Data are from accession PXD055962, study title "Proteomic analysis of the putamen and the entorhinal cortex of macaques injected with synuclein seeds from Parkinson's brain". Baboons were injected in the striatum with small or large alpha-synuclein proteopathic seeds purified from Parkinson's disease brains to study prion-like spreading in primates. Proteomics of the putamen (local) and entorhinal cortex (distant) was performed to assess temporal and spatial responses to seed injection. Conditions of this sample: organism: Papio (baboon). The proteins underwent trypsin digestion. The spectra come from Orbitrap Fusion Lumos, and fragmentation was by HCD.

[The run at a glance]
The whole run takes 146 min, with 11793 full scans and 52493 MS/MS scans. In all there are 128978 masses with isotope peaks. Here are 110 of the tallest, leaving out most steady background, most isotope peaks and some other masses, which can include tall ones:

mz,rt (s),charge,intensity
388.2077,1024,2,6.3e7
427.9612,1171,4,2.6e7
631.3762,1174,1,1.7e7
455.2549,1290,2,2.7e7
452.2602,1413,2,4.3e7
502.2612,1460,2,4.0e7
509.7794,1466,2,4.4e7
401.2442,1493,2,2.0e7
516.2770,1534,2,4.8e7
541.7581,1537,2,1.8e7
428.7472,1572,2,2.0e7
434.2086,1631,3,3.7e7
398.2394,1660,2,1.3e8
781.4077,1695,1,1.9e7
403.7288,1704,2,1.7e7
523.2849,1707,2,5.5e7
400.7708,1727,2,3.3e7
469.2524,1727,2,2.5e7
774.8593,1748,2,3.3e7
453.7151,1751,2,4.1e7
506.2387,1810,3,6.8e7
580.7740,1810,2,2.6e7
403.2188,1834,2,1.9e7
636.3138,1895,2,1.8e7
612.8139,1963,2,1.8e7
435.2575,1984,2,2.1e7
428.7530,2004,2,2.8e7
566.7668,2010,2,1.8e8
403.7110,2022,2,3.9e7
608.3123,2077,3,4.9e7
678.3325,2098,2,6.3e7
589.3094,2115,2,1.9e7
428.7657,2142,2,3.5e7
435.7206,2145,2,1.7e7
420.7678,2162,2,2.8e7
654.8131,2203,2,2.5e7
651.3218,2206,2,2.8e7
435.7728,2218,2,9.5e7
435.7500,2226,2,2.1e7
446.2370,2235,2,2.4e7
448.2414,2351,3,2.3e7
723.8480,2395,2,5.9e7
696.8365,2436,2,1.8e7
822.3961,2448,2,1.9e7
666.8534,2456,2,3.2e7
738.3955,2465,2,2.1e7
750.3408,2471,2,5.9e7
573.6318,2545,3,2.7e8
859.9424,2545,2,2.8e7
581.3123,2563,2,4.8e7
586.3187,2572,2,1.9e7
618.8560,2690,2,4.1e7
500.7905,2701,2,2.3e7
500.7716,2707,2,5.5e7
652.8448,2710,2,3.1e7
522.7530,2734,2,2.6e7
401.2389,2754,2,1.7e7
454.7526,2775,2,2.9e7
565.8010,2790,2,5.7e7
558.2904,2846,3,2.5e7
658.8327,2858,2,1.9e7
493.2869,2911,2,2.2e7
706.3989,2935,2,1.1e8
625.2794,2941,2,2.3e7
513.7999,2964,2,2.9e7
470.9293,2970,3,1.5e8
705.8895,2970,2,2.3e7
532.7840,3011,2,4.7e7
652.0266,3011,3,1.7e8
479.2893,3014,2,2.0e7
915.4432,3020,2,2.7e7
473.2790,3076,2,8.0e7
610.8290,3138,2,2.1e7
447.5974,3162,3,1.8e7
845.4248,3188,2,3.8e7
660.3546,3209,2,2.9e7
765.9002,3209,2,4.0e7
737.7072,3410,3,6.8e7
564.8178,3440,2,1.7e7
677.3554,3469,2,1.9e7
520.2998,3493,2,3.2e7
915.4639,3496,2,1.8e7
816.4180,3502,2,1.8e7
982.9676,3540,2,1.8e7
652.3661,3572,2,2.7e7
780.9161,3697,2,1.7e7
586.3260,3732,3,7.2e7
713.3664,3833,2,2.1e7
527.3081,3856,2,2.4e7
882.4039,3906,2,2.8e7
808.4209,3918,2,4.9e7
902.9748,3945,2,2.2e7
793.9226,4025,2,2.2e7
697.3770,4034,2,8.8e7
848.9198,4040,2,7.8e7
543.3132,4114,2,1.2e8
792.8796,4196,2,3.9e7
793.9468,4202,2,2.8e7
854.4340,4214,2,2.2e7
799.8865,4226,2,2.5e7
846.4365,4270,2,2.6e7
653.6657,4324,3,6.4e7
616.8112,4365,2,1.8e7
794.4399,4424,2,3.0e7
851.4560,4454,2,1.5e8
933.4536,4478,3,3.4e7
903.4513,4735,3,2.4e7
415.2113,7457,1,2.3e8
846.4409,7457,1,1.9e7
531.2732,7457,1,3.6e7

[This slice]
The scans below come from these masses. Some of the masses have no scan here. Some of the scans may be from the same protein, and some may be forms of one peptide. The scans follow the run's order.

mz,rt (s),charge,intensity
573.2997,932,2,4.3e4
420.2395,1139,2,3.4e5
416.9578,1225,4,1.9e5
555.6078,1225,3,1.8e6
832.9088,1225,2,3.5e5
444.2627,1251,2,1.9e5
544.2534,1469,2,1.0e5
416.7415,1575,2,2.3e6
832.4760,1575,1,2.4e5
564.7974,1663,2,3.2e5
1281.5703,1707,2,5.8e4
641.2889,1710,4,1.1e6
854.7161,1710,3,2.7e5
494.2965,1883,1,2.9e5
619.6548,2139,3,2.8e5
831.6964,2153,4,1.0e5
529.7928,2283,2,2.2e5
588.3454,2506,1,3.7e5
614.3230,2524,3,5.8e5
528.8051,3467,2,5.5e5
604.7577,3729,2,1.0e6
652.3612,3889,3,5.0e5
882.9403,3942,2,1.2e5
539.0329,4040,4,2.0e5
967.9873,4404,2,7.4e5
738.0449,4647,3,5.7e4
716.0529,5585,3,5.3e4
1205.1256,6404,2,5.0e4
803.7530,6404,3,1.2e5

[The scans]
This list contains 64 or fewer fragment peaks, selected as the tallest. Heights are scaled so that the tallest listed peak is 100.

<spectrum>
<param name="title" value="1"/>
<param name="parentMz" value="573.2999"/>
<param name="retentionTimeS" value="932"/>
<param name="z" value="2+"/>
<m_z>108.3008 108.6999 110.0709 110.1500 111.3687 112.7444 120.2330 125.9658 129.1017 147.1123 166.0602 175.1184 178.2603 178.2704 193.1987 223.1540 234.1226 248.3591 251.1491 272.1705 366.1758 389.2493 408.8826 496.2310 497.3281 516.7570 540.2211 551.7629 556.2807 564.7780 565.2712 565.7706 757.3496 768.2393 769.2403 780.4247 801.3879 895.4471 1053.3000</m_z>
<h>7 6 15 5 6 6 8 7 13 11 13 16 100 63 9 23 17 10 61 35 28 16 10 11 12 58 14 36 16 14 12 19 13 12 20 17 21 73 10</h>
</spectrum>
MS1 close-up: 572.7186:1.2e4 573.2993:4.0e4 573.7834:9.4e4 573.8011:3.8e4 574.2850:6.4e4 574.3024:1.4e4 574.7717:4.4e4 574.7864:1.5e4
First choice: LHDVYENKK
Assignment confidence: firm
What each peak is:
* 110.0709 = immonium H
* 129.1017 = y1-H2O
* 147.1123 = y1
* 223.1540 = a2
* 251.1491 = b2
* 366.1758 = b3
* 389.2493 = y3
* 516.7570 = y8++
* 757.3496 = b6
* 780.4247 = y6
* 895.4471 = y7

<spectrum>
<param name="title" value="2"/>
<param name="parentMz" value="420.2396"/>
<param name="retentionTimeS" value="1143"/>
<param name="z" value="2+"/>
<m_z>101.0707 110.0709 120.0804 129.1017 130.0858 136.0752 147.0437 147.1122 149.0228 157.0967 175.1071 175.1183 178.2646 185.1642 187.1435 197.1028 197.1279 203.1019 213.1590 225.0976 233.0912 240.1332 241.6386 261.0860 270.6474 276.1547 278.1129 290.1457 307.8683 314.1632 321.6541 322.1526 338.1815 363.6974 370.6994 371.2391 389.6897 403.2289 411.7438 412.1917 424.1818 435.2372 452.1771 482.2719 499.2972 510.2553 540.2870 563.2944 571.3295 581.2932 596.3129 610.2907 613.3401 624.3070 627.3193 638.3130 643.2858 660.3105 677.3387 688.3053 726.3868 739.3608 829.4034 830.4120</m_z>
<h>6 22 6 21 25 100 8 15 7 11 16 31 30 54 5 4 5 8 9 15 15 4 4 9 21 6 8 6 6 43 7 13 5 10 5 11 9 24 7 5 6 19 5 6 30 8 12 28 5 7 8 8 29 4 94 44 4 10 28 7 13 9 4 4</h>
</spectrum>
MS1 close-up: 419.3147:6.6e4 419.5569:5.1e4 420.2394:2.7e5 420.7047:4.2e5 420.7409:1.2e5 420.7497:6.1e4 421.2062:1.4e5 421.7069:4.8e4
First choice: LVSHLDR
Assignment confidence: firm
What each peak is:
* 110.0709 = immonium H
* 175.1183 = y1
* 185.1642 = a2
* 213.1590 = b2
* 270.6474 = y4++
* 290.1457 = y2
* 314.1632 = y5++
* 338.1815 = int(SHL)
* 363.6974 = y6++
* 403.2289 = y3
* 540.2870 = y4
* 610.2907 = y5-NH3
* 627.3193 = y5
* 726.3868 = y6

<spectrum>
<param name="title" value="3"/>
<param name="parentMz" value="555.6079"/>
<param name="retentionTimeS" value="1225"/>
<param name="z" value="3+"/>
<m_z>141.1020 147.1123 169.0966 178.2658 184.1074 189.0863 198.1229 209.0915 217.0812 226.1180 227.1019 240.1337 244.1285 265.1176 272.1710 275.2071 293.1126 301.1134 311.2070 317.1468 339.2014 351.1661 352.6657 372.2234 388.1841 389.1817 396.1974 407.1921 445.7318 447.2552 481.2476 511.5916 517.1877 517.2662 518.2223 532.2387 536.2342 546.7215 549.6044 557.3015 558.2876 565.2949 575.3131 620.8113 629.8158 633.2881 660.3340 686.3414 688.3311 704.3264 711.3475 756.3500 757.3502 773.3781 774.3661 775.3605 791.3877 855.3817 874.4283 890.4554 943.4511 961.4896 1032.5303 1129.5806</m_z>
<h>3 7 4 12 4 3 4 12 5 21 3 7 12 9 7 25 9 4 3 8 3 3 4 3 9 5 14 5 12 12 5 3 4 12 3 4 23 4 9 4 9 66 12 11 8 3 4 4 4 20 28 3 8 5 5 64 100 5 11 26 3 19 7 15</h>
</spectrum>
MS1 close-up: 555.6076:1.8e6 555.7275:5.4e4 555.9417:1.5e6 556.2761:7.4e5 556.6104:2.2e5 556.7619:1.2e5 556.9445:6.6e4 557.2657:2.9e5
First choice: DKYEPAAVSEQGDKK
Assignment confidence: firm
What each peak is:
* 141.1020 = int(PA-CO)
* 147.1123 = y1
* 169.0966 = int(PA)
* 189.0863 = int(SE-CO)
* 217.0812 = int(SE)
* 226.1180 = b2-H2O
* 227.1019 = b2-NH3
* 240.1337 = int(PAA)
* 244.1285 = b2
* 265.1176 = int(YE-CO)
* 275.2071 = y2
* 293.1126 = int(YE)
* 301.1134 = int(QGD)
* 317.1468 = b5++
* 339.2014 = int(PAAV)
* 352.6657 = b6++
* 372.2234 = y3-H2O
* 388.1841 = b7++
* 389.1817 = b3-H2O
* 396.1974 = y7++
* 407.1921 = b3
* 445.7318 = y8++
* 447.2552 = y4
* 481.2476 = y9++
* 517.2662 = y14+++
* 518.2223 = b4-H2O
* 536.2342 = b4
* 549.6044 = precursor-H2O+++
* 557.3015 = y5-H2O
* 558.2876 = y5-NH3
* 565.2949 = y11++
* 575.3131 = y5
* 620.8113 = y12-H2O++
* 629.8158 = y12++
* 633.2881 = b5
* 686.3414 = y6-H2O
* 704.3264 = b6
* 711.3475 = y13++
* 757.3502 = b7-H2O
* 773.3781 = y7-H2O
* 774.3661 = y7-NH3
* 775.3605 = b7
* 791.3877 = y7
* 874.4283 = b8
* 890.4554 = y8
* 943.4511 = b9-H2O
* 961.4896 = y9
* 1032.5303 = y10
* 1129.5806 = y11

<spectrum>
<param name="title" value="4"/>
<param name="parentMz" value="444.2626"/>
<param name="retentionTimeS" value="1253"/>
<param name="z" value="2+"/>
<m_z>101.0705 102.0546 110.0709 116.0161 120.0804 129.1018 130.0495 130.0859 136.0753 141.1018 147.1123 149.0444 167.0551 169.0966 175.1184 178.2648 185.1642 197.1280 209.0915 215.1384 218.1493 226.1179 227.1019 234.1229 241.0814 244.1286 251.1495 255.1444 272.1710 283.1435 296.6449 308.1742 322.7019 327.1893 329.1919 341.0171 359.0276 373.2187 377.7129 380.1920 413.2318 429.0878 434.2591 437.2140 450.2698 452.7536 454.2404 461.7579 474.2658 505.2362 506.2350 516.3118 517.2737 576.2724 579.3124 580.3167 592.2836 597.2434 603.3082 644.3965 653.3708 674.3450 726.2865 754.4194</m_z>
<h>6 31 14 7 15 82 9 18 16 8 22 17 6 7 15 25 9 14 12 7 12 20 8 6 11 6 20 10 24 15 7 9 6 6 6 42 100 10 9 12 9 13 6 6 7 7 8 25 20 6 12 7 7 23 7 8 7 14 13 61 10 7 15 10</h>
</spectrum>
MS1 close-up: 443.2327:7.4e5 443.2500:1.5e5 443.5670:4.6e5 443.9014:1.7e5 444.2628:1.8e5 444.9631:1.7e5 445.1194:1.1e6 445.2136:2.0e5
First choice: DKPLSSIK
Assignment confidence: good
What each peak is:
* 129.1018 = y1-H2O
* 130.0859 = y1-NH3
* 147.1123 = y1
* 226.1179 = b2-H2O
* 227.1019 = b2-NH3
* 244.1286 = b2
* 322.7019 = y6++
* 434.2591 = y4
* 644.3965 = y6
Another precursor seems to contribute: IHEGC[+57.0215]EEPATHNALAK (4+), giving y2 218.1493, b2 251.1495, b3 380.1920, b4 437.2140, y5 516.3118, b5 597.2434, y6 653.3708, b6 726.2865, y7 754.4194

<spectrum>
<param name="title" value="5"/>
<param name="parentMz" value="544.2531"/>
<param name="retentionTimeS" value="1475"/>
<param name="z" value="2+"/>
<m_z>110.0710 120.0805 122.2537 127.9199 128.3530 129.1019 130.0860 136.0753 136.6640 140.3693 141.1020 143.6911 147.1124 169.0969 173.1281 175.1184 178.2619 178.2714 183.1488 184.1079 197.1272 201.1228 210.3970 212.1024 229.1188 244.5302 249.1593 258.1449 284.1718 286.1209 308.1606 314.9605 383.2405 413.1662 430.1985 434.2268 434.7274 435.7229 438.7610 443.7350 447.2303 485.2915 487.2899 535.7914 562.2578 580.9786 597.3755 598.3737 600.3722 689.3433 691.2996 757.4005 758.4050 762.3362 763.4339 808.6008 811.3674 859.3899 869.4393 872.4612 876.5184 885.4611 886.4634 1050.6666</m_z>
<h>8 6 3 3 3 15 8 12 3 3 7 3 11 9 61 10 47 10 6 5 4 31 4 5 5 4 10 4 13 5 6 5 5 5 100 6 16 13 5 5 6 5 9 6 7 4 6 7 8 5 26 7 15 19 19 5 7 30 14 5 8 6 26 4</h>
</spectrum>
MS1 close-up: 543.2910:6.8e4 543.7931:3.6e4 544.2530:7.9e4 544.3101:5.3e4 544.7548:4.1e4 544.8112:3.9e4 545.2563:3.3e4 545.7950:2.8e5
First choice: DLPAEDSQGR
Assignment confidence: firm
What each peak is:
* 175.1184 = y1
* 201.1228 = a2
* 229.1188 = b2
* 308.1606 = b3-H2O
* 413.1662 = int(PAED)
* 430.1985 = y8++
* 447.2303 = y4
* 562.2578 = y5
* 691.2996 = y6
* 762.3362 = y7
* 859.3899 = y8
Another precursor seems to contribute: SIQC[+57.0215]LTVHK (2+), giving y1 147.1124, y2 284.1718, y3 383.2405, y5 597.3755, y6 757.4005, y7 885.4611

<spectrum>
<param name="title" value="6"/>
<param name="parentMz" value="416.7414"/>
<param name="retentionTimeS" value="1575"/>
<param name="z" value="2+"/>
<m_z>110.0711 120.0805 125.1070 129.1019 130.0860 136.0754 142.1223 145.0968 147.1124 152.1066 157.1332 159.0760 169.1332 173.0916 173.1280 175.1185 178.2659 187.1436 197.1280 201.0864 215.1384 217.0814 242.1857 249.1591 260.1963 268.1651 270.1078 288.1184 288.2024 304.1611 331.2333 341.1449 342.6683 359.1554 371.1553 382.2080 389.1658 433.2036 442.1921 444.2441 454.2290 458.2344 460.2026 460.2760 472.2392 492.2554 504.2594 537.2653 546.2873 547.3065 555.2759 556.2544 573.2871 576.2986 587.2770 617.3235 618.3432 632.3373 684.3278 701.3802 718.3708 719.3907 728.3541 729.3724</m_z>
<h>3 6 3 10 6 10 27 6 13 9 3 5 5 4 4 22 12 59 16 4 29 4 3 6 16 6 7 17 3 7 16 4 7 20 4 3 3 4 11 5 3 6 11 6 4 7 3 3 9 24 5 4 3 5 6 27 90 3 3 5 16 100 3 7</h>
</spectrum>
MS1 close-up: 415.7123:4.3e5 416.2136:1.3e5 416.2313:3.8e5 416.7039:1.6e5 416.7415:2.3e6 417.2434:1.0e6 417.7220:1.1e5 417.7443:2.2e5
First choice: ITASEALK
Assignment confidence: firm
What each peak is:
* 129.1019 = y1-H2O
* 130.0860 = y1-NH3
* 145.0968 = int(TA-CO)
* 147.1124 = y1
* 159.0760 = int(AS)
* 173.0916 = int(TA)
* 187.1436 = a2
* 197.1280 = b2-H2O
* 201.0864 = int(EA)
* 215.1384 = b2
* 217.0814 = int(SE)
* 242.1857 = y2-H2O
* 260.1963 = y2
* 268.1651 = b3-H2O
* 270.1078 = int(ASE-H2O)
* 288.1184 = int(ASE)
* 331.2333 = y3
* 359.1554 = int(ASEA)
* 389.1658 = int(TASE)
* 460.2760 = y4
* 547.3065 = y5
* 555.2759 = b6-H2O
* 573.2871 = b6
* 618.3432 = y6
* 701.3802 = y7-H2O
* 719.3907 = y7

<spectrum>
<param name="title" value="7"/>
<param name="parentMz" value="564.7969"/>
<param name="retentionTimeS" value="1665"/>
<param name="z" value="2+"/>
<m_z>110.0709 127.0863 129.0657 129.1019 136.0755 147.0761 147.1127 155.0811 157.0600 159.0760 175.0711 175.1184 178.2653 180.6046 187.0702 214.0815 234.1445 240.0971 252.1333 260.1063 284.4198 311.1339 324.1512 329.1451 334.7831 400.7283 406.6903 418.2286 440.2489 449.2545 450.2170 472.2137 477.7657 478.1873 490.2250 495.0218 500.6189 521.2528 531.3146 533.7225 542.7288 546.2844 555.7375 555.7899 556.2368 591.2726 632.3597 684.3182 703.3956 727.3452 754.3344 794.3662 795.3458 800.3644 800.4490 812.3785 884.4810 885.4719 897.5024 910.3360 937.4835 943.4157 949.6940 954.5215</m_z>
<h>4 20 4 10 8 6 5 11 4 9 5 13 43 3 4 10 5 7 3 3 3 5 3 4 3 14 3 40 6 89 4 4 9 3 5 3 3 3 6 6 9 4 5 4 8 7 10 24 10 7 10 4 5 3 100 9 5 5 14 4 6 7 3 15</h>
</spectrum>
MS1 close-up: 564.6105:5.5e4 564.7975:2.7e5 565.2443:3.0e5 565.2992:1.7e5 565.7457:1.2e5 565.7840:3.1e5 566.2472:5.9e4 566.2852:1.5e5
First choice: SSGPPATLPSSK
Assignment confidence: firm
What each peak is:
* 127.0863 = int(GP-CO)
* 129.1019 = y1-H2O
* 147.0761 = a2
* 147.1127 = y1
* 155.0811 = int(GP)
* 157.0600 = b2-H2O
* 175.0711 = b2
* 214.0815 = b3-H2O
* 234.1445 = y2
* 252.1333 = int(GPP)
* 311.1339 = b4-H2O
* 329.1451 = b4
* 400.7283 = y8++
* 418.2286 = y4
* 440.2489 = y9-H2O++
* 449.2545 = y9++
* 477.7657 = y10++
* 531.3146 = y5
* 555.7899 = precursor-H2O++
* 632.3597 = y6
* 703.3956 = y7
* 800.4490 = y8
* 897.5024 = y9
* 954.5215 = y10
Another precursor seems to contribute: DAMQYASESK (2+), giving b2 187.0702, y4 450.2170, y5 521.2528, y6 684.3182, y7 812.3785, y8 943.4157

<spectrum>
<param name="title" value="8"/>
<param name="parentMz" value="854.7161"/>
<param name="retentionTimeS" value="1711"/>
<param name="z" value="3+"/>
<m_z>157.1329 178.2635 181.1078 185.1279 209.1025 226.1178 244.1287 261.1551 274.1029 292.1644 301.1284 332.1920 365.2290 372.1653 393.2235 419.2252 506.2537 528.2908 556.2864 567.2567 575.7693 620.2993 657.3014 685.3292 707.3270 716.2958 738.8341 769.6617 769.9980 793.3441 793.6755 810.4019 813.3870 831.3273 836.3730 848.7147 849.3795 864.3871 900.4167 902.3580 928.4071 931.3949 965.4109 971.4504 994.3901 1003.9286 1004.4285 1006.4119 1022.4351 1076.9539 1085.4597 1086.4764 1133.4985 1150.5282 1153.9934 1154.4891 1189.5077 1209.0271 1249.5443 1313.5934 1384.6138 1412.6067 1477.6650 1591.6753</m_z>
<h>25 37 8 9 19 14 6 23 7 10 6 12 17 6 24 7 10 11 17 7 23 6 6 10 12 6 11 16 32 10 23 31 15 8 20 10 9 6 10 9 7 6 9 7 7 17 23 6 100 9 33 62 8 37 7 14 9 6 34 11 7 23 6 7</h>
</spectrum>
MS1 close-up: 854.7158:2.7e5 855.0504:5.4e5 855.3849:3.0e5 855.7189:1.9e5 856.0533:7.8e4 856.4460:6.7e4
First choice: AIAHYEQSADYYKGEESNSSANK
Assignment confidence: firm
What each peak is:
* 157.1329 = a2
* 181.1078 = int(AH-CO)
* 185.1279 = b2
* 209.1025 = int(AH)
* 244.1287 = y2-NH3
* 261.1551 = y2
* 274.1029 = int(SAD)
* 292.1644 = int(YK)
* 301.1284 = int(HY)
* 332.1920 = y3
* 365.2290 = a4
* 372.1653 = int(AHY)
* 393.2235 = b4
* 419.2252 = y4
* 506.2537 = y5
* 528.2908 = a5
* 556.2864 = b5
* 567.2567 = y11-NH3++
* 575.7693 = y11++
* 620.2993 = y6
* 657.3014 = y12++
* 685.3292 = b6
* 707.3270 = y7
* 738.8341 = y13++
* 769.6617 = y20+++
* 769.9980 = y20+++ 13C
* 793.3441 = y21+++
* 793.6755 = y21+++ 13C
* 813.3870 = b7
* 836.3730 = y8
* 848.7147 = precursor-H2O+++
* 900.4167 = b8
* 928.4071 = b16++
* 965.4109 = y9
* 971.4504 = b9
* 1003.9286 = y18++
* 1004.4285 = y10-H2O
* 1022.4351 = y10
* 1076.9539 = y19-NH3++
* 1085.4597 = y19++
* 1086.4764 = b10
* 1133.4985 = y11-NH3
* 1150.5282 = y11
* 1153.9934 = y20++
* 1154.4891 = y20++ 13C
* 1189.5077 = y21++
* 1249.5443 = b11
* 1313.5934 = y12
* 1384.6138 = a12
* 1412.6067 = b12
* 1591.6753 = y14

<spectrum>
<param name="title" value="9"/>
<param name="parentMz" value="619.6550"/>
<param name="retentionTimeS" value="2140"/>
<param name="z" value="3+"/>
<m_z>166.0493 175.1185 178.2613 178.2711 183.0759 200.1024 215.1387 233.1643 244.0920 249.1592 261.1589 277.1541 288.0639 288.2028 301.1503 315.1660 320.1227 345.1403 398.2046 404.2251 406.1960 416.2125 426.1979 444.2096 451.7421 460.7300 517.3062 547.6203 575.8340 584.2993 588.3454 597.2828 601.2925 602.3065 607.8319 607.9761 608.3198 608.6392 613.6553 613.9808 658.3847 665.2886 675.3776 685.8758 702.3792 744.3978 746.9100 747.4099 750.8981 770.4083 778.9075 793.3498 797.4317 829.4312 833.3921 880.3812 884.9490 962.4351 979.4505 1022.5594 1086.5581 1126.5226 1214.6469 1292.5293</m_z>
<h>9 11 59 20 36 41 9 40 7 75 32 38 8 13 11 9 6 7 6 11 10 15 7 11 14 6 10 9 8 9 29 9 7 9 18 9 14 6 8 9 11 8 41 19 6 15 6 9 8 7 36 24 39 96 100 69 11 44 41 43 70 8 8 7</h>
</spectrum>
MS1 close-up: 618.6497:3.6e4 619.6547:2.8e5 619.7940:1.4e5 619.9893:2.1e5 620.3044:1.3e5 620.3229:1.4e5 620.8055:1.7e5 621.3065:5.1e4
First choice: AQTGEGVKPSPM[+15.9949]QLELR
Assignment confidence: firm
What each peak is:
* 175.1185 = y1
* 183.0759 = b2-NH3
* 200.1024 = b2
* 244.0920 = int(GEG)
* 288.2028 = y2
* 301.1503 = b3
* 345.1403 = int(TGEG)
* 451.7421 = y7++
* 575.8340 = y10-CH4SO++
* 607.8319 = y10++
* 613.6553 = precursor-H2O+++
* 613.9808 = precursor-NH3+++
* 658.3847 = y5
* 685.8758 = y12++
* 746.9100 = y14-CH4SO++
* 747.4099 = y14-CH4SO++ 13C
* 778.9075 = y14++
* 797.4317 = y15-CH4SO++
* 829.4312 = y15++
* 884.9490 = y16-NH3++
* 1022.5594 = y9-CH4SO
* 1086.5581 = y9
* 1214.6469 = y10

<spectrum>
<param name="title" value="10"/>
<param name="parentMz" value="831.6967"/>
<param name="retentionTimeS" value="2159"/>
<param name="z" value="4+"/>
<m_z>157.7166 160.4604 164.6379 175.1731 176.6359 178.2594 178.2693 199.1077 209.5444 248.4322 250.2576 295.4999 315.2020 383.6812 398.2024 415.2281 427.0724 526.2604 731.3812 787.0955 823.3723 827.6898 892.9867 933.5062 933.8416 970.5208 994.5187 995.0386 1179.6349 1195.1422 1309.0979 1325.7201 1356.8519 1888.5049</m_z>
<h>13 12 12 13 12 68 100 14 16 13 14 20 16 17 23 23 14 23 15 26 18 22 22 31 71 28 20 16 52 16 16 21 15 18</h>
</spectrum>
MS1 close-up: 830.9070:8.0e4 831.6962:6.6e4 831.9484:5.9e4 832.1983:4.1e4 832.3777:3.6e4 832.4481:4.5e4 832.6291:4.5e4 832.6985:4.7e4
First choice: TPAQQPGSAKPPTQQVGTPKPLAQQSGLQSPAK
Assignment confidence: tentative
What each peak is:
* 199.1077 = b2
* 315.2020 = y3
* 398.2024 = b4
* 526.2604 = b5
* 933.5062 = y28+++
* 933.8416 = y28+++ 13C
* 1179.6349 = y23++

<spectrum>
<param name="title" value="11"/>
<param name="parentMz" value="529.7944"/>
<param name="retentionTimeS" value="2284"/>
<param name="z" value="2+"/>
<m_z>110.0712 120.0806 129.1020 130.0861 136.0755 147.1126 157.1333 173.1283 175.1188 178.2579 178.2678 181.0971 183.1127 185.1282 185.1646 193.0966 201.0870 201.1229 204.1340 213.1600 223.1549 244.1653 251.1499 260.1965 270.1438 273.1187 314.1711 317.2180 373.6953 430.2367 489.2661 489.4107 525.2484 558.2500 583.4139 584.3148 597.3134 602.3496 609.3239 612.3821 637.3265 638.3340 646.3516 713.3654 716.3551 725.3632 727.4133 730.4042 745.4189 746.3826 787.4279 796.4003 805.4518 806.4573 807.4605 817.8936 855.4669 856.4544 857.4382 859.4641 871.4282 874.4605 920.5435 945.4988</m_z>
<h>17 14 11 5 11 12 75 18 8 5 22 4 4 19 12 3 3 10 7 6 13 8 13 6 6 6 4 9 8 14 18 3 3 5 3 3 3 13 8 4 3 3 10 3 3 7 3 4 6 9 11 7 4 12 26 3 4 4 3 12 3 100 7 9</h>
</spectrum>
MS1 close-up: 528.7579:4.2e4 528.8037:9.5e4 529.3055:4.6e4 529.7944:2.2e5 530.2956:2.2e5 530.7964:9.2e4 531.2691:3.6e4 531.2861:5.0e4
First choice: AISGQLGDIGK
Assignment confidence: firm
What each peak is:
* 129.1020 = y1-H2O
* 130.0861 = y1-NH3
* 147.1126 = y1
* 157.1333 = a2
* 173.1283 = int(IS-CO)
* 183.1127 = int(IS-H2O)
* 185.1282 = b2
* 201.1229 = int(IS)
* 204.1340 = y2
* 244.1653 = a3
* 273.1187 = int(SGQ)
* 317.2180 = y3
* 489.2661 = y5
* 602.3496 = y6
* 730.4042 = y7
* 787.4279 = y8
* 856.4544 = y9-H2O
* 857.4382 = y9-NH3
* 874.4605 = y9
Another precursor seems to contribute: IAEVDASVVR (2+), giving y1 175.1188, b3 314.1711, y6 646.3516, y7 745.4189, y9 945.4988

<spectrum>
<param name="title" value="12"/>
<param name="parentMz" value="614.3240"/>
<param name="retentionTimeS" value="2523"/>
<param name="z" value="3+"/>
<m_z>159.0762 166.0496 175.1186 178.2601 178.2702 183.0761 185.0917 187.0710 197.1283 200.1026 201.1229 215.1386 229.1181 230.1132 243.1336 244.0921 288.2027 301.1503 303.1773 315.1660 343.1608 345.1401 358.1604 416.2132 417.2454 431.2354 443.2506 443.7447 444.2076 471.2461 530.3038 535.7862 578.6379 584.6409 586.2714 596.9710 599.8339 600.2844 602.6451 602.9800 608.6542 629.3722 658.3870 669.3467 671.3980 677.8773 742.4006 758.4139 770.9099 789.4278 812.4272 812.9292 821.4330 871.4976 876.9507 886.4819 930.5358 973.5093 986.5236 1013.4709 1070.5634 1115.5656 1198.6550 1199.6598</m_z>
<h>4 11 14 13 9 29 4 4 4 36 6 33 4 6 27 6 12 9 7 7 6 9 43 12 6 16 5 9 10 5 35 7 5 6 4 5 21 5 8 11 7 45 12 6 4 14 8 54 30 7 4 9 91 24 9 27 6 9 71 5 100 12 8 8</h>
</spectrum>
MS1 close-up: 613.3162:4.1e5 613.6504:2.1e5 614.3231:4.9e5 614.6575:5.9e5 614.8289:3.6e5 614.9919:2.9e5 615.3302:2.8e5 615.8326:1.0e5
Against scan 9, the neutral mass is about 15.99 Da lighter. Recurring here: scan 9's b2, b3, y1, y2 and y5. Moved by the same mass, divided by the ion's charge: scan 9's y7++ to 443.7447, y9 to 1070.5634, y10 to 1198.6550, y10++ to 599.8339, y12++ to 677.8773.
First choice: AQTGEGVKPSPMQLELR
Assignment confidence: firm
What each peak is:
* 159.0762 = int(TG)
* 175.1186 = y1
* 183.0761 = b2-NH3
* 185.0917 = int(PS)
* 187.0710 = int(GE)
* 200.1026 = b2
* 230.1132 = int(QT)
* 244.0921 = int(GEG)
* 288.2027 = y2
* 301.1503 = b3
* 343.1608 = int(GEGV)
* 345.1401 = int(TGEG)
* 417.2454 = y3
* 443.7447 = y7++
* 535.7862 = y9++
* 599.8339 = y10++
* 608.6542 = precursor-NH3+++
* 658.3870 = y5
* 677.8773 = y12++
* 742.4006 = y13++
* 770.9099 = y14++
* 789.4278 = y6
* 812.4272 = y15-H2O++
* 821.4330 = y15++
* 876.9507 = y16-NH3++
* 886.4819 = y7
* 973.5093 = y8
* 1070.5634 = y9
* 1198.6550 = y10
* 1199.6598 = y10 13C
Another precursor seems to contribute: LEDLEVVQQR (2+), giving b2 243.1336, y2 303.1773, b3 358.1604, y3 431.2354, b4 471.2461, y4 530.3038, b5 600.2844, y5 629.3722, y6 758.4139, y7 871.4976, y8 986.5236, y9 1115.5656

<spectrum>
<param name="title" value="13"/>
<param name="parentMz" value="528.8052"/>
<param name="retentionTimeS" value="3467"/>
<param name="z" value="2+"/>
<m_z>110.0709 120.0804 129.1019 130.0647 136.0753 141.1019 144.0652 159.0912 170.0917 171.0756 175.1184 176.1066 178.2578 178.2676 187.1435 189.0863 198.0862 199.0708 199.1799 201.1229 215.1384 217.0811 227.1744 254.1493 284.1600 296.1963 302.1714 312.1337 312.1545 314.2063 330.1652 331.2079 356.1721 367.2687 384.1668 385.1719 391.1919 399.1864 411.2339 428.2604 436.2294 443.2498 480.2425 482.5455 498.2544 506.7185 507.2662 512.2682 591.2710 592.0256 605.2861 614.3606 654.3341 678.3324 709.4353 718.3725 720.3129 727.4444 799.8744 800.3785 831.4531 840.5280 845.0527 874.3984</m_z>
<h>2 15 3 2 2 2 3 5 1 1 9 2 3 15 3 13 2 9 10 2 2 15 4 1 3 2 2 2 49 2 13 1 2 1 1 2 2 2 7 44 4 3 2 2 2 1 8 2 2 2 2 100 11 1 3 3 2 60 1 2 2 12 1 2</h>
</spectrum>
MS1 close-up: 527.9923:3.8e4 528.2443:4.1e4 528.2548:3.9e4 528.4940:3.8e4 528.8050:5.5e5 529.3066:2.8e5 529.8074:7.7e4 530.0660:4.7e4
First choice: DTLLSVPGVR
Assignment confidence: firm
What each peak is:
* 175.1184 = y1
* 187.1435 = int(TL-CO)
* 189.0863 = a2
* 199.0708 = b2-H2O
* 199.1799 = int(LL-CO)
* 201.1229 = int(LS)
* 215.1384 = int(TL)
* 217.0811 = b2
* 227.1744 = int(LL)
* 254.1493 = int(VPG)
* 284.1600 = int(SVP)
* 296.1963 = int(LLS-H2O)
* 302.1714 = a3
* 312.1545 = b3-H2O
* 314.2063 = int(LLS)
* 330.1652 = b3
* 331.2079 = y3
* 411.2339 = y4-NH3
* 428.2604 = y4
* 443.2498 = b4
* 512.2682 = b5-H2O
* 614.3606 = y6
* 709.4353 = y7-H2O
* 727.4444 = y7
* 840.5280 = y8

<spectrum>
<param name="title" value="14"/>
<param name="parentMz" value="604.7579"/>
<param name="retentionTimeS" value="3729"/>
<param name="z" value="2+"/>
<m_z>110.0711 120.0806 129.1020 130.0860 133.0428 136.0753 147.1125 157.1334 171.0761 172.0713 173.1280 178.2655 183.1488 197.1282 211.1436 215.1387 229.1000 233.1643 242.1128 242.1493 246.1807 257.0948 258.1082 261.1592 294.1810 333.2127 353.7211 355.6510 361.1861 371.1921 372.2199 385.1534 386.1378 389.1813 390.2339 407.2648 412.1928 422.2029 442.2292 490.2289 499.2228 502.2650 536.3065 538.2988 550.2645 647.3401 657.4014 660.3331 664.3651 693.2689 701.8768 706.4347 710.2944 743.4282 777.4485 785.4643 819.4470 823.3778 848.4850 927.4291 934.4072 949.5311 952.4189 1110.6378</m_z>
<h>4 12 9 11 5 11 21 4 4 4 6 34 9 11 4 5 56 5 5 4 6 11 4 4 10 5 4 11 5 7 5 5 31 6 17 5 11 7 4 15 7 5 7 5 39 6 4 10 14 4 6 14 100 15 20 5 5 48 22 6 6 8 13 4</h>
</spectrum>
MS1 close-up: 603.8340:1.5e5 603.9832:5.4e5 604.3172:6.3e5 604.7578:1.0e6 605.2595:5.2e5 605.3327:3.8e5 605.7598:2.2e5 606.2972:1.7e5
First choice: C[+39.9949]IELC[+57.0215]C[+57.0215]GSVK
Assignment confidence: fair
What each peak is:
* 129.1020 = y1-H2O
* 130.0860 = y1-NH3
* 133.0428 = immonium C(cam)
* 147.1125 = y1
* 229.1000 = a2
* 246.1807 = y2
* 257.0948 = b2
* 333.2127 = y3
* 355.6510 = y6++
* 372.2199 = y4-H2O
* 386.1378 = b3
* 390.2339 = y4
* 412.1928 = y7++
* 499.2228 = b4
* 550.2645 = y5
* 693.2689 = y6-NH3
* 710.2944 = y6
* 823.3778 = y7
* 934.4072 = y8-H2O
* 952.4189 = y8

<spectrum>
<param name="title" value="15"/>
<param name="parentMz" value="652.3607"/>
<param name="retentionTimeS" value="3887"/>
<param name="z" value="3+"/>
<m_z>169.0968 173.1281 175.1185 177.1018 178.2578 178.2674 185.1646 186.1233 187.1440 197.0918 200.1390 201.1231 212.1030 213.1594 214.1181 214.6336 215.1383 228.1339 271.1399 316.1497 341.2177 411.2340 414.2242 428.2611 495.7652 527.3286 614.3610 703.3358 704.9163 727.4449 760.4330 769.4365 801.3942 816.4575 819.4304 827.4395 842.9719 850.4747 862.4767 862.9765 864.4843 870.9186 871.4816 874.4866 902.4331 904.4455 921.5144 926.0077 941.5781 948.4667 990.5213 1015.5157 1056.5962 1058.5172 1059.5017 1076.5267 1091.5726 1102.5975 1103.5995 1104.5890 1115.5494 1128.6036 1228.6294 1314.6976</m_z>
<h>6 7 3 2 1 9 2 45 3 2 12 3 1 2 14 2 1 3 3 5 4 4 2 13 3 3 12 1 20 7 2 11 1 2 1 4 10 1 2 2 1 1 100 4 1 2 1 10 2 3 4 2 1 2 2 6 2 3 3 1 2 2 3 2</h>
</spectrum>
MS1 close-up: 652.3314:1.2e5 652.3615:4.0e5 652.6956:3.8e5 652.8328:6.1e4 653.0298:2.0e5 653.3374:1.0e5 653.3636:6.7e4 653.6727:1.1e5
Relative to scan 13, the neutral mass is about 898.46 Da heavier. Shared peaks include scan 13's y1, y4, y6 and y7. Shifted by that mass: that scan's b2 to 1115.5494 (b10 here), b3 to 1228.6294 (b11 here).
First choice: NVGFEPVRDTLLSVPGVR
Assignment confidence: firm
What each peak is:
* 173.1281 = int(LS-CO)
* 175.1185 = y1
* 186.1233 = a2
* 187.1440 = int(TL-CO)
* 197.0918 = b2-NH3
* 201.1231 = int(LS)
* 214.1181 = b2
* 214.6336 = y4++
* 215.1383 = int(TL)
* 271.1399 = b3
* 411.2340 = y4-NH3
* 428.2611 = y4
* 527.3286 = y5
* 614.3610 = y6
* 704.9163 = y13++
* 727.4449 = y7
* 760.4330 = y14-H2O++
* 769.4365 = y14++
* 842.9719 = y15++
* 862.4767 = y16-H2O++
* 862.9765 = y16-NH3++
* 871.4816 = y16++
* 941.5781 = y9
* 1056.5962 = y10
* 1115.5494 = b10
* 1228.6294 = b11

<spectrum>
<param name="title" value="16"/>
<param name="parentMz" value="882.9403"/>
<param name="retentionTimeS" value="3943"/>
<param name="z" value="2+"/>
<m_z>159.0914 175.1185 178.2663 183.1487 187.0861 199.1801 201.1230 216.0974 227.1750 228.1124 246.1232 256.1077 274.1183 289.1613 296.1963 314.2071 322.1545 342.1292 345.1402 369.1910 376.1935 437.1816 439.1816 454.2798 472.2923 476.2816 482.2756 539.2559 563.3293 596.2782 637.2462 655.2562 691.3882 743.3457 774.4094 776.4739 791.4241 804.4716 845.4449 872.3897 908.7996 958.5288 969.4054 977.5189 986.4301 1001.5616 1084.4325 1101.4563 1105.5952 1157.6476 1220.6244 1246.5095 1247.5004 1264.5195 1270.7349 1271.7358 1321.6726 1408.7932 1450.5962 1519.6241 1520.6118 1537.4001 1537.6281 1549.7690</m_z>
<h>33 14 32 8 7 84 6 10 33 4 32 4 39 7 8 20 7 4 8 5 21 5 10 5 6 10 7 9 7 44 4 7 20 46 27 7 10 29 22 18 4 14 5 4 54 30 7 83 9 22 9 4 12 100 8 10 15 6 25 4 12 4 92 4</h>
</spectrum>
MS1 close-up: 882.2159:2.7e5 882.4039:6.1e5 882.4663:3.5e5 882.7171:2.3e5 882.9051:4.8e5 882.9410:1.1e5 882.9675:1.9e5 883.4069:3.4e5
First choice: SQEVTDFLAPLQSSSR
Assignment confidence: good
What each peak is:
* 175.1185 = y1
* 216.0974 = b2
* 345.1402 = b3
* 774.4094 = y7
* 845.4449 = y8
* 958.5288 = y9
* 1105.5952 = y10
* 1220.6244 = y11
* 1321.6726 = y12
* 1549.7690 = y14
Another precursor seems to contribute: LISWYDNEFGYSNR (2+), giving b2 227.1750, y2 289.1613, b3 314.2071, y3 376.1935, y4 539.2559, y5 596.2782, y6 743.3457, y7 872.3897, y8 986.4301, y9 1101.4563, y10 1264.5195, y11 1450.5962, y12 1537.6281

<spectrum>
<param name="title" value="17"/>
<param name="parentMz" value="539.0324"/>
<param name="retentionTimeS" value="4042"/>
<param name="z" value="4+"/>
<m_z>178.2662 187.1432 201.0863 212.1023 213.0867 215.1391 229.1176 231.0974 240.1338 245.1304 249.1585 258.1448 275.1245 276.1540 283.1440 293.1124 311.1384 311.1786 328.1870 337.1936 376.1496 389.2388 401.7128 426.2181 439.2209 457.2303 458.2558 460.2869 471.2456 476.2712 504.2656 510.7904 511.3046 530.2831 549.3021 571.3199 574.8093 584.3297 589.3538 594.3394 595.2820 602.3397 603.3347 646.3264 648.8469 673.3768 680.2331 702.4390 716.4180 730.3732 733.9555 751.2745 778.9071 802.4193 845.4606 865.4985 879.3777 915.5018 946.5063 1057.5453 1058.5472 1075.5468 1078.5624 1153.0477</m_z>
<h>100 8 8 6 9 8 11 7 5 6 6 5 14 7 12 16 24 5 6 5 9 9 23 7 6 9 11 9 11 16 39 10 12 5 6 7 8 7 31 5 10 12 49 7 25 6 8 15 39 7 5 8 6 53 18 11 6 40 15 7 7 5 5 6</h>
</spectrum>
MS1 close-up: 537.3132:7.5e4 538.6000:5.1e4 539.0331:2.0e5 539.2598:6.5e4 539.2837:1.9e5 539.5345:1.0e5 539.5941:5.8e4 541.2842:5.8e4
First choice: none found

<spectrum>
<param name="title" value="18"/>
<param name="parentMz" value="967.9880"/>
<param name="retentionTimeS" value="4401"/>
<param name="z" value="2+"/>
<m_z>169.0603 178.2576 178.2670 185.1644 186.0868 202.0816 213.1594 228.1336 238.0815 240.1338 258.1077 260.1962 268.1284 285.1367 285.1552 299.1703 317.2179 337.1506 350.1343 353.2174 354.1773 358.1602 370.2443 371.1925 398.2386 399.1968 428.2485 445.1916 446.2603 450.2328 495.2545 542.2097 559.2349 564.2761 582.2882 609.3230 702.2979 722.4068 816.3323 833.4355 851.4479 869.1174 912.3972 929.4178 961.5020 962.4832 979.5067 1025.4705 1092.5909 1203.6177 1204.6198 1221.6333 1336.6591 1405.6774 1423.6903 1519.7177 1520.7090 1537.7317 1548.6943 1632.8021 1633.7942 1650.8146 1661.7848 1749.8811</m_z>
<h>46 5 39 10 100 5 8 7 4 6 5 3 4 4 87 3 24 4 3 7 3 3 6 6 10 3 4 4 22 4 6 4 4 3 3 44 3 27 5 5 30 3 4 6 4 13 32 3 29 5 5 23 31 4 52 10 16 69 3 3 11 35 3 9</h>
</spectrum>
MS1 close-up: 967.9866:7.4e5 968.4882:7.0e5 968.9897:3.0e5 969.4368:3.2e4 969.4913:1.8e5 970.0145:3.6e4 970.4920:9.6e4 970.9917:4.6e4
First choice: GQVLNSDELQELYEGLK
Assignment confidence: firm
What each peak is:
* 169.0603 = b2-NH3
* 185.1644 = int(VL-CO)
* 186.0868 = b2
* 202.0816 = int(NS)
* 213.1594 = int(VL)
* 228.1336 = int(QV)
* 258.1077 = int(QE)
* 260.1962 = y2
* 268.1284 = b3-NH3
* 285.1552 = b3
* 317.2179 = y3
* 350.1343 = int(YEG)
* 358.1602 = int(DEL)
* 370.2443 = a4
* 371.1925 = int(ELQ)
* 398.2386 = b4
* 428.2485 = y4-H2O
* 445.1916 = int(SDEL)
* 446.2603 = y4
* 495.2545 = b5-NH3
* 582.2882 = b6-NH3
* 609.3230 = y5
* 722.4068 = y6
* 833.4355 = y7-H2O
* 851.4479 = y7
* 961.5020 = y8-H2O
* 962.4832 = y8-NH3
* 979.5067 = y8
* 1092.5909 = y9
* 1203.6177 = y10-H2O
* 1204.6198 = y10-H2O 13C
* 1221.6333 = y10
* 1336.6591 = y11
* 1405.6774 = y12-H2O
* 1423.6903 = y12
* 1519.7177 = y13-H2O
* 1520.7090 = y13-NH3
* 1537.7317 = y13
* 1632.8021 = y14-H2O
* 1633.7942 = y14-NH3
* 1650.8146 = y14
* 1749.8811 = y15

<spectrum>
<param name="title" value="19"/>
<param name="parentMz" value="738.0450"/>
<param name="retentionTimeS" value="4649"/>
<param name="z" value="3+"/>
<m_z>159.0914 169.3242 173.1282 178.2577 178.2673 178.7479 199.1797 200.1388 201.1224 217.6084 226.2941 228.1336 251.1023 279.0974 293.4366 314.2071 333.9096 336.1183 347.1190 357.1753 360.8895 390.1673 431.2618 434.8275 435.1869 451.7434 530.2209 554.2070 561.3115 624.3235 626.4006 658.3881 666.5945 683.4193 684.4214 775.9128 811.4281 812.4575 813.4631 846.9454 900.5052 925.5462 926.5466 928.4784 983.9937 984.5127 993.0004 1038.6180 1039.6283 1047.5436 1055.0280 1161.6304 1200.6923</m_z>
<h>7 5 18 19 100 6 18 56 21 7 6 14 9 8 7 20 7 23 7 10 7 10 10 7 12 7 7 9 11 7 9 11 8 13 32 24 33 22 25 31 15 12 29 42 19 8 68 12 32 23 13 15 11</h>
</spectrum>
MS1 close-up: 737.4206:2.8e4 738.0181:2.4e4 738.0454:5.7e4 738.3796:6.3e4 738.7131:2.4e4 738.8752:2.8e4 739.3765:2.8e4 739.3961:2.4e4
First choice: NIEYAASVLEAVYIDETRR
Assignment confidence: good
What each peak is:
* 200.1388 = a2
* 228.1336 = b2
* 357.1753 = b3
* 561.3115 = y4
* 775.9128 = y13++
* 811.4281 = y14++
* 846.9454 = y15++
* 928.4784 = y16++
* 983.9937 = y17-H2O++
* 993.0004 = y17++
Another precursor seems to contribute: DYGVLLEGPGLALR (2+), giving b2 279.0974, b3 336.1183, b4 435.1869, y6 626.4006, y7 683.4193, y8 812.4575, y9 925.5462

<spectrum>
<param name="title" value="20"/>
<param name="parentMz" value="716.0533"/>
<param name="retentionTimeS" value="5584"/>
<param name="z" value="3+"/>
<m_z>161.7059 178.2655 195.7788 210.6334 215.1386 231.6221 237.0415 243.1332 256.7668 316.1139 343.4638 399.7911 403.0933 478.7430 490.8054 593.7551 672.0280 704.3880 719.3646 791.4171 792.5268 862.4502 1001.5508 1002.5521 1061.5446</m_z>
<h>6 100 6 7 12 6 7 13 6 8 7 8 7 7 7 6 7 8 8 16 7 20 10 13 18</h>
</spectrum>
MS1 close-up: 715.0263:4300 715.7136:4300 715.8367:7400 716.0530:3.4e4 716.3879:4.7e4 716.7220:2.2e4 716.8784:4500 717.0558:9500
First choice: LESTVLSILEAQASTLVDEK
Assignment confidence: good
What each peak is:
* 215.1386 = a2
* 243.1332 = b2
* 704.3880 = y6
* 791.4171 = y7
* 862.4502 = y8
* 1061.5446 = y10

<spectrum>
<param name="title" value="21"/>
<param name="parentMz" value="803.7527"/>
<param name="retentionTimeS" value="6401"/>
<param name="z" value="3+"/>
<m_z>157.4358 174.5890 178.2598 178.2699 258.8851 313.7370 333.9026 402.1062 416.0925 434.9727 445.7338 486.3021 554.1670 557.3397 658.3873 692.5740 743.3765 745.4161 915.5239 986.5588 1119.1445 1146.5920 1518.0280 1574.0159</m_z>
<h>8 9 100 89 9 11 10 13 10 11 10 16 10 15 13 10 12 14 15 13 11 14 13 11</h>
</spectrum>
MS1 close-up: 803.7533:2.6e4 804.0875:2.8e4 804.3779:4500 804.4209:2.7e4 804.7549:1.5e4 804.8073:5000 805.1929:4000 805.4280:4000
First choice: AADPISTFLFSIC[+57.0215]ALGSTAPTLR
Assignment confidence: good
What each peak is:
* 486.3021 = y4
* 557.3397 = y5
* 658.3873 = y6
* 745.4161 = y7
* 915.5239 = y9
* 986.5588 = y10
* 1146.5920 = y11

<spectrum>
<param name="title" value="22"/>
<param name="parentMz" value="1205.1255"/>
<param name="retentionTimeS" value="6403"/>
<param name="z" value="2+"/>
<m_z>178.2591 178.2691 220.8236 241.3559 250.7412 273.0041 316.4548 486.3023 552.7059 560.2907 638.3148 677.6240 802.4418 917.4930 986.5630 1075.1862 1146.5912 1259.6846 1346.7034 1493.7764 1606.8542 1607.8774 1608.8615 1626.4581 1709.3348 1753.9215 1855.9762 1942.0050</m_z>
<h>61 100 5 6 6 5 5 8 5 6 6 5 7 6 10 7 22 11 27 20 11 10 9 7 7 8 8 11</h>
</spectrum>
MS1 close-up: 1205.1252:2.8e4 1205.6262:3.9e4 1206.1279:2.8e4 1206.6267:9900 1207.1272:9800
The same neutral mass as scan 21, in a different charge state and at about the same time. Recurring here: scan 21's y4, y10 and y11.
First choice: AADPISTFLFSIC[+57.0215]ALGSTAPTLR
Assignment confidence: good
What each peak is:
* 486.3023 = y4
* 638.3148 = b7-H2O
* 802.4418 = y8
* 986.5630 = y10
* 1146.5912 = y11
* 1259.6846 = y12
* 1346.7034 = y13
* 1493.7764 = y14
* 1606.8542 = y15
* 1753.9215 = y16
* 1942.0050 = y18

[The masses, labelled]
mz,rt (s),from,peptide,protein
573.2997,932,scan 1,LHDVYENKK,BRSK1
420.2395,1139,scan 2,LVSHLDR,SLC30A3
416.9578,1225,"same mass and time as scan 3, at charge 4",DKYEPAAVSEQGDKK,ATP1A1
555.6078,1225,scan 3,DKYEPAAVSEQGDKK,ATP1A1
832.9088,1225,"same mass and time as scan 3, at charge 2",DKYEPAAVSEQGDKK,ATP1A1
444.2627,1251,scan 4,DKPLSSIK,BRSK1
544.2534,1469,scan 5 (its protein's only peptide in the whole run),DLPAEDSQGR,RTN4RL2 (rests on one peptide)
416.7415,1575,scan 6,ITASEALK,calcium/calmodulin-dependent protein kinase (A0A2I3LF88)
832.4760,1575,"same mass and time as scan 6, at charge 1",ITASEALK,calcium/calmodulin-dependent protein kinase (A0A2I3LF88)
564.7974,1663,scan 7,SSGPPATLPSSK,OGDHL
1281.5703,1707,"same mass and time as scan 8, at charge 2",AIAHYEQSADYYKGEESNSSANK,NAPA
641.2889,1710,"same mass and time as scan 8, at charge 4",AIAHYEQSADYYKGEESNSSANK,NAPA
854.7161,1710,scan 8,AIAHYEQSADYYKGEESNSSANK,NAPA
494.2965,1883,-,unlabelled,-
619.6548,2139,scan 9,AQTGEGVKPSPM[+15.9949]QLELR,RRP1B
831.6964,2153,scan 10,TPAQQPGSAKPPTQQVGTPKPLAQQSGLQSPAK (uncertain),"PCLO, if the peptide is right"
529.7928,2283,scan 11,AISGQLGDIGK,PCLO
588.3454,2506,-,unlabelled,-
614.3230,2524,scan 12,AQTGEGVKPSPMQLELR,RRP1B
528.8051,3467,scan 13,DTLLSVPGVR,SLC30A3
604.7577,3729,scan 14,C[+39.9949]IELC[+57.0215]C[+57.0215]GSVK (uncertain),"ATP1A1, if the peptide is right"
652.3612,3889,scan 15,NVGFEPVRDTLLSVPGVR,SLC30A3
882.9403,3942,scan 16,SQEVTDFLAPLQSSSR,PCLO
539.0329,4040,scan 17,unlabelled,-
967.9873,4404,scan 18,GQVLNSDELQELYEGLK,RRP1B
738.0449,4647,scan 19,NIEYAASVLEAVYIDETRR,PDE1A
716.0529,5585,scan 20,LESTVLSILEAQASTLVDEK,PCLO
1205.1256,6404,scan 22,AADPISTFLFSIC[+57.0215]ALGSTAPTLR,SLC30A3
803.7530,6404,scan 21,AADPISTFLFSIC[+57.0215]ALGSTAPTLR,SLC30A3

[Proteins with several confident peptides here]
- Scans 1 and 4: 2 peptides of BR serine/threonine kinase 1 (BRSK1, A0A0A0MVT9, Papio anubis). These scans cover residues 96-104 and 673-680 of its 837 residues.
- Scans 2, 13, 15, 21 and 22: 4 peptides of Probable proton-coupled zinc antiporter SLC30A3 (SLC30A3, A0A2I3N9Q5, Papio anubis). These scans cover residues 15-21, 264-286 and 299-316 of its 388 residues.
- Scans 9, 12 and 18: 2 peptides of Pyridoxal kinase (RRP1B, A0A096NIL7, Papio anubis). These scans cover residues 52-68 and 274-290 of its 310 residues.
- Scans 11, 16 and 20: 3 peptides of Protein piccolo (PCLO, A0A8I5NH78, Papio anubis). These scans cover residues 1082-1092, 1380-1399 and 4056-4071 of its 5171 residues. Scan 10 may belong here too.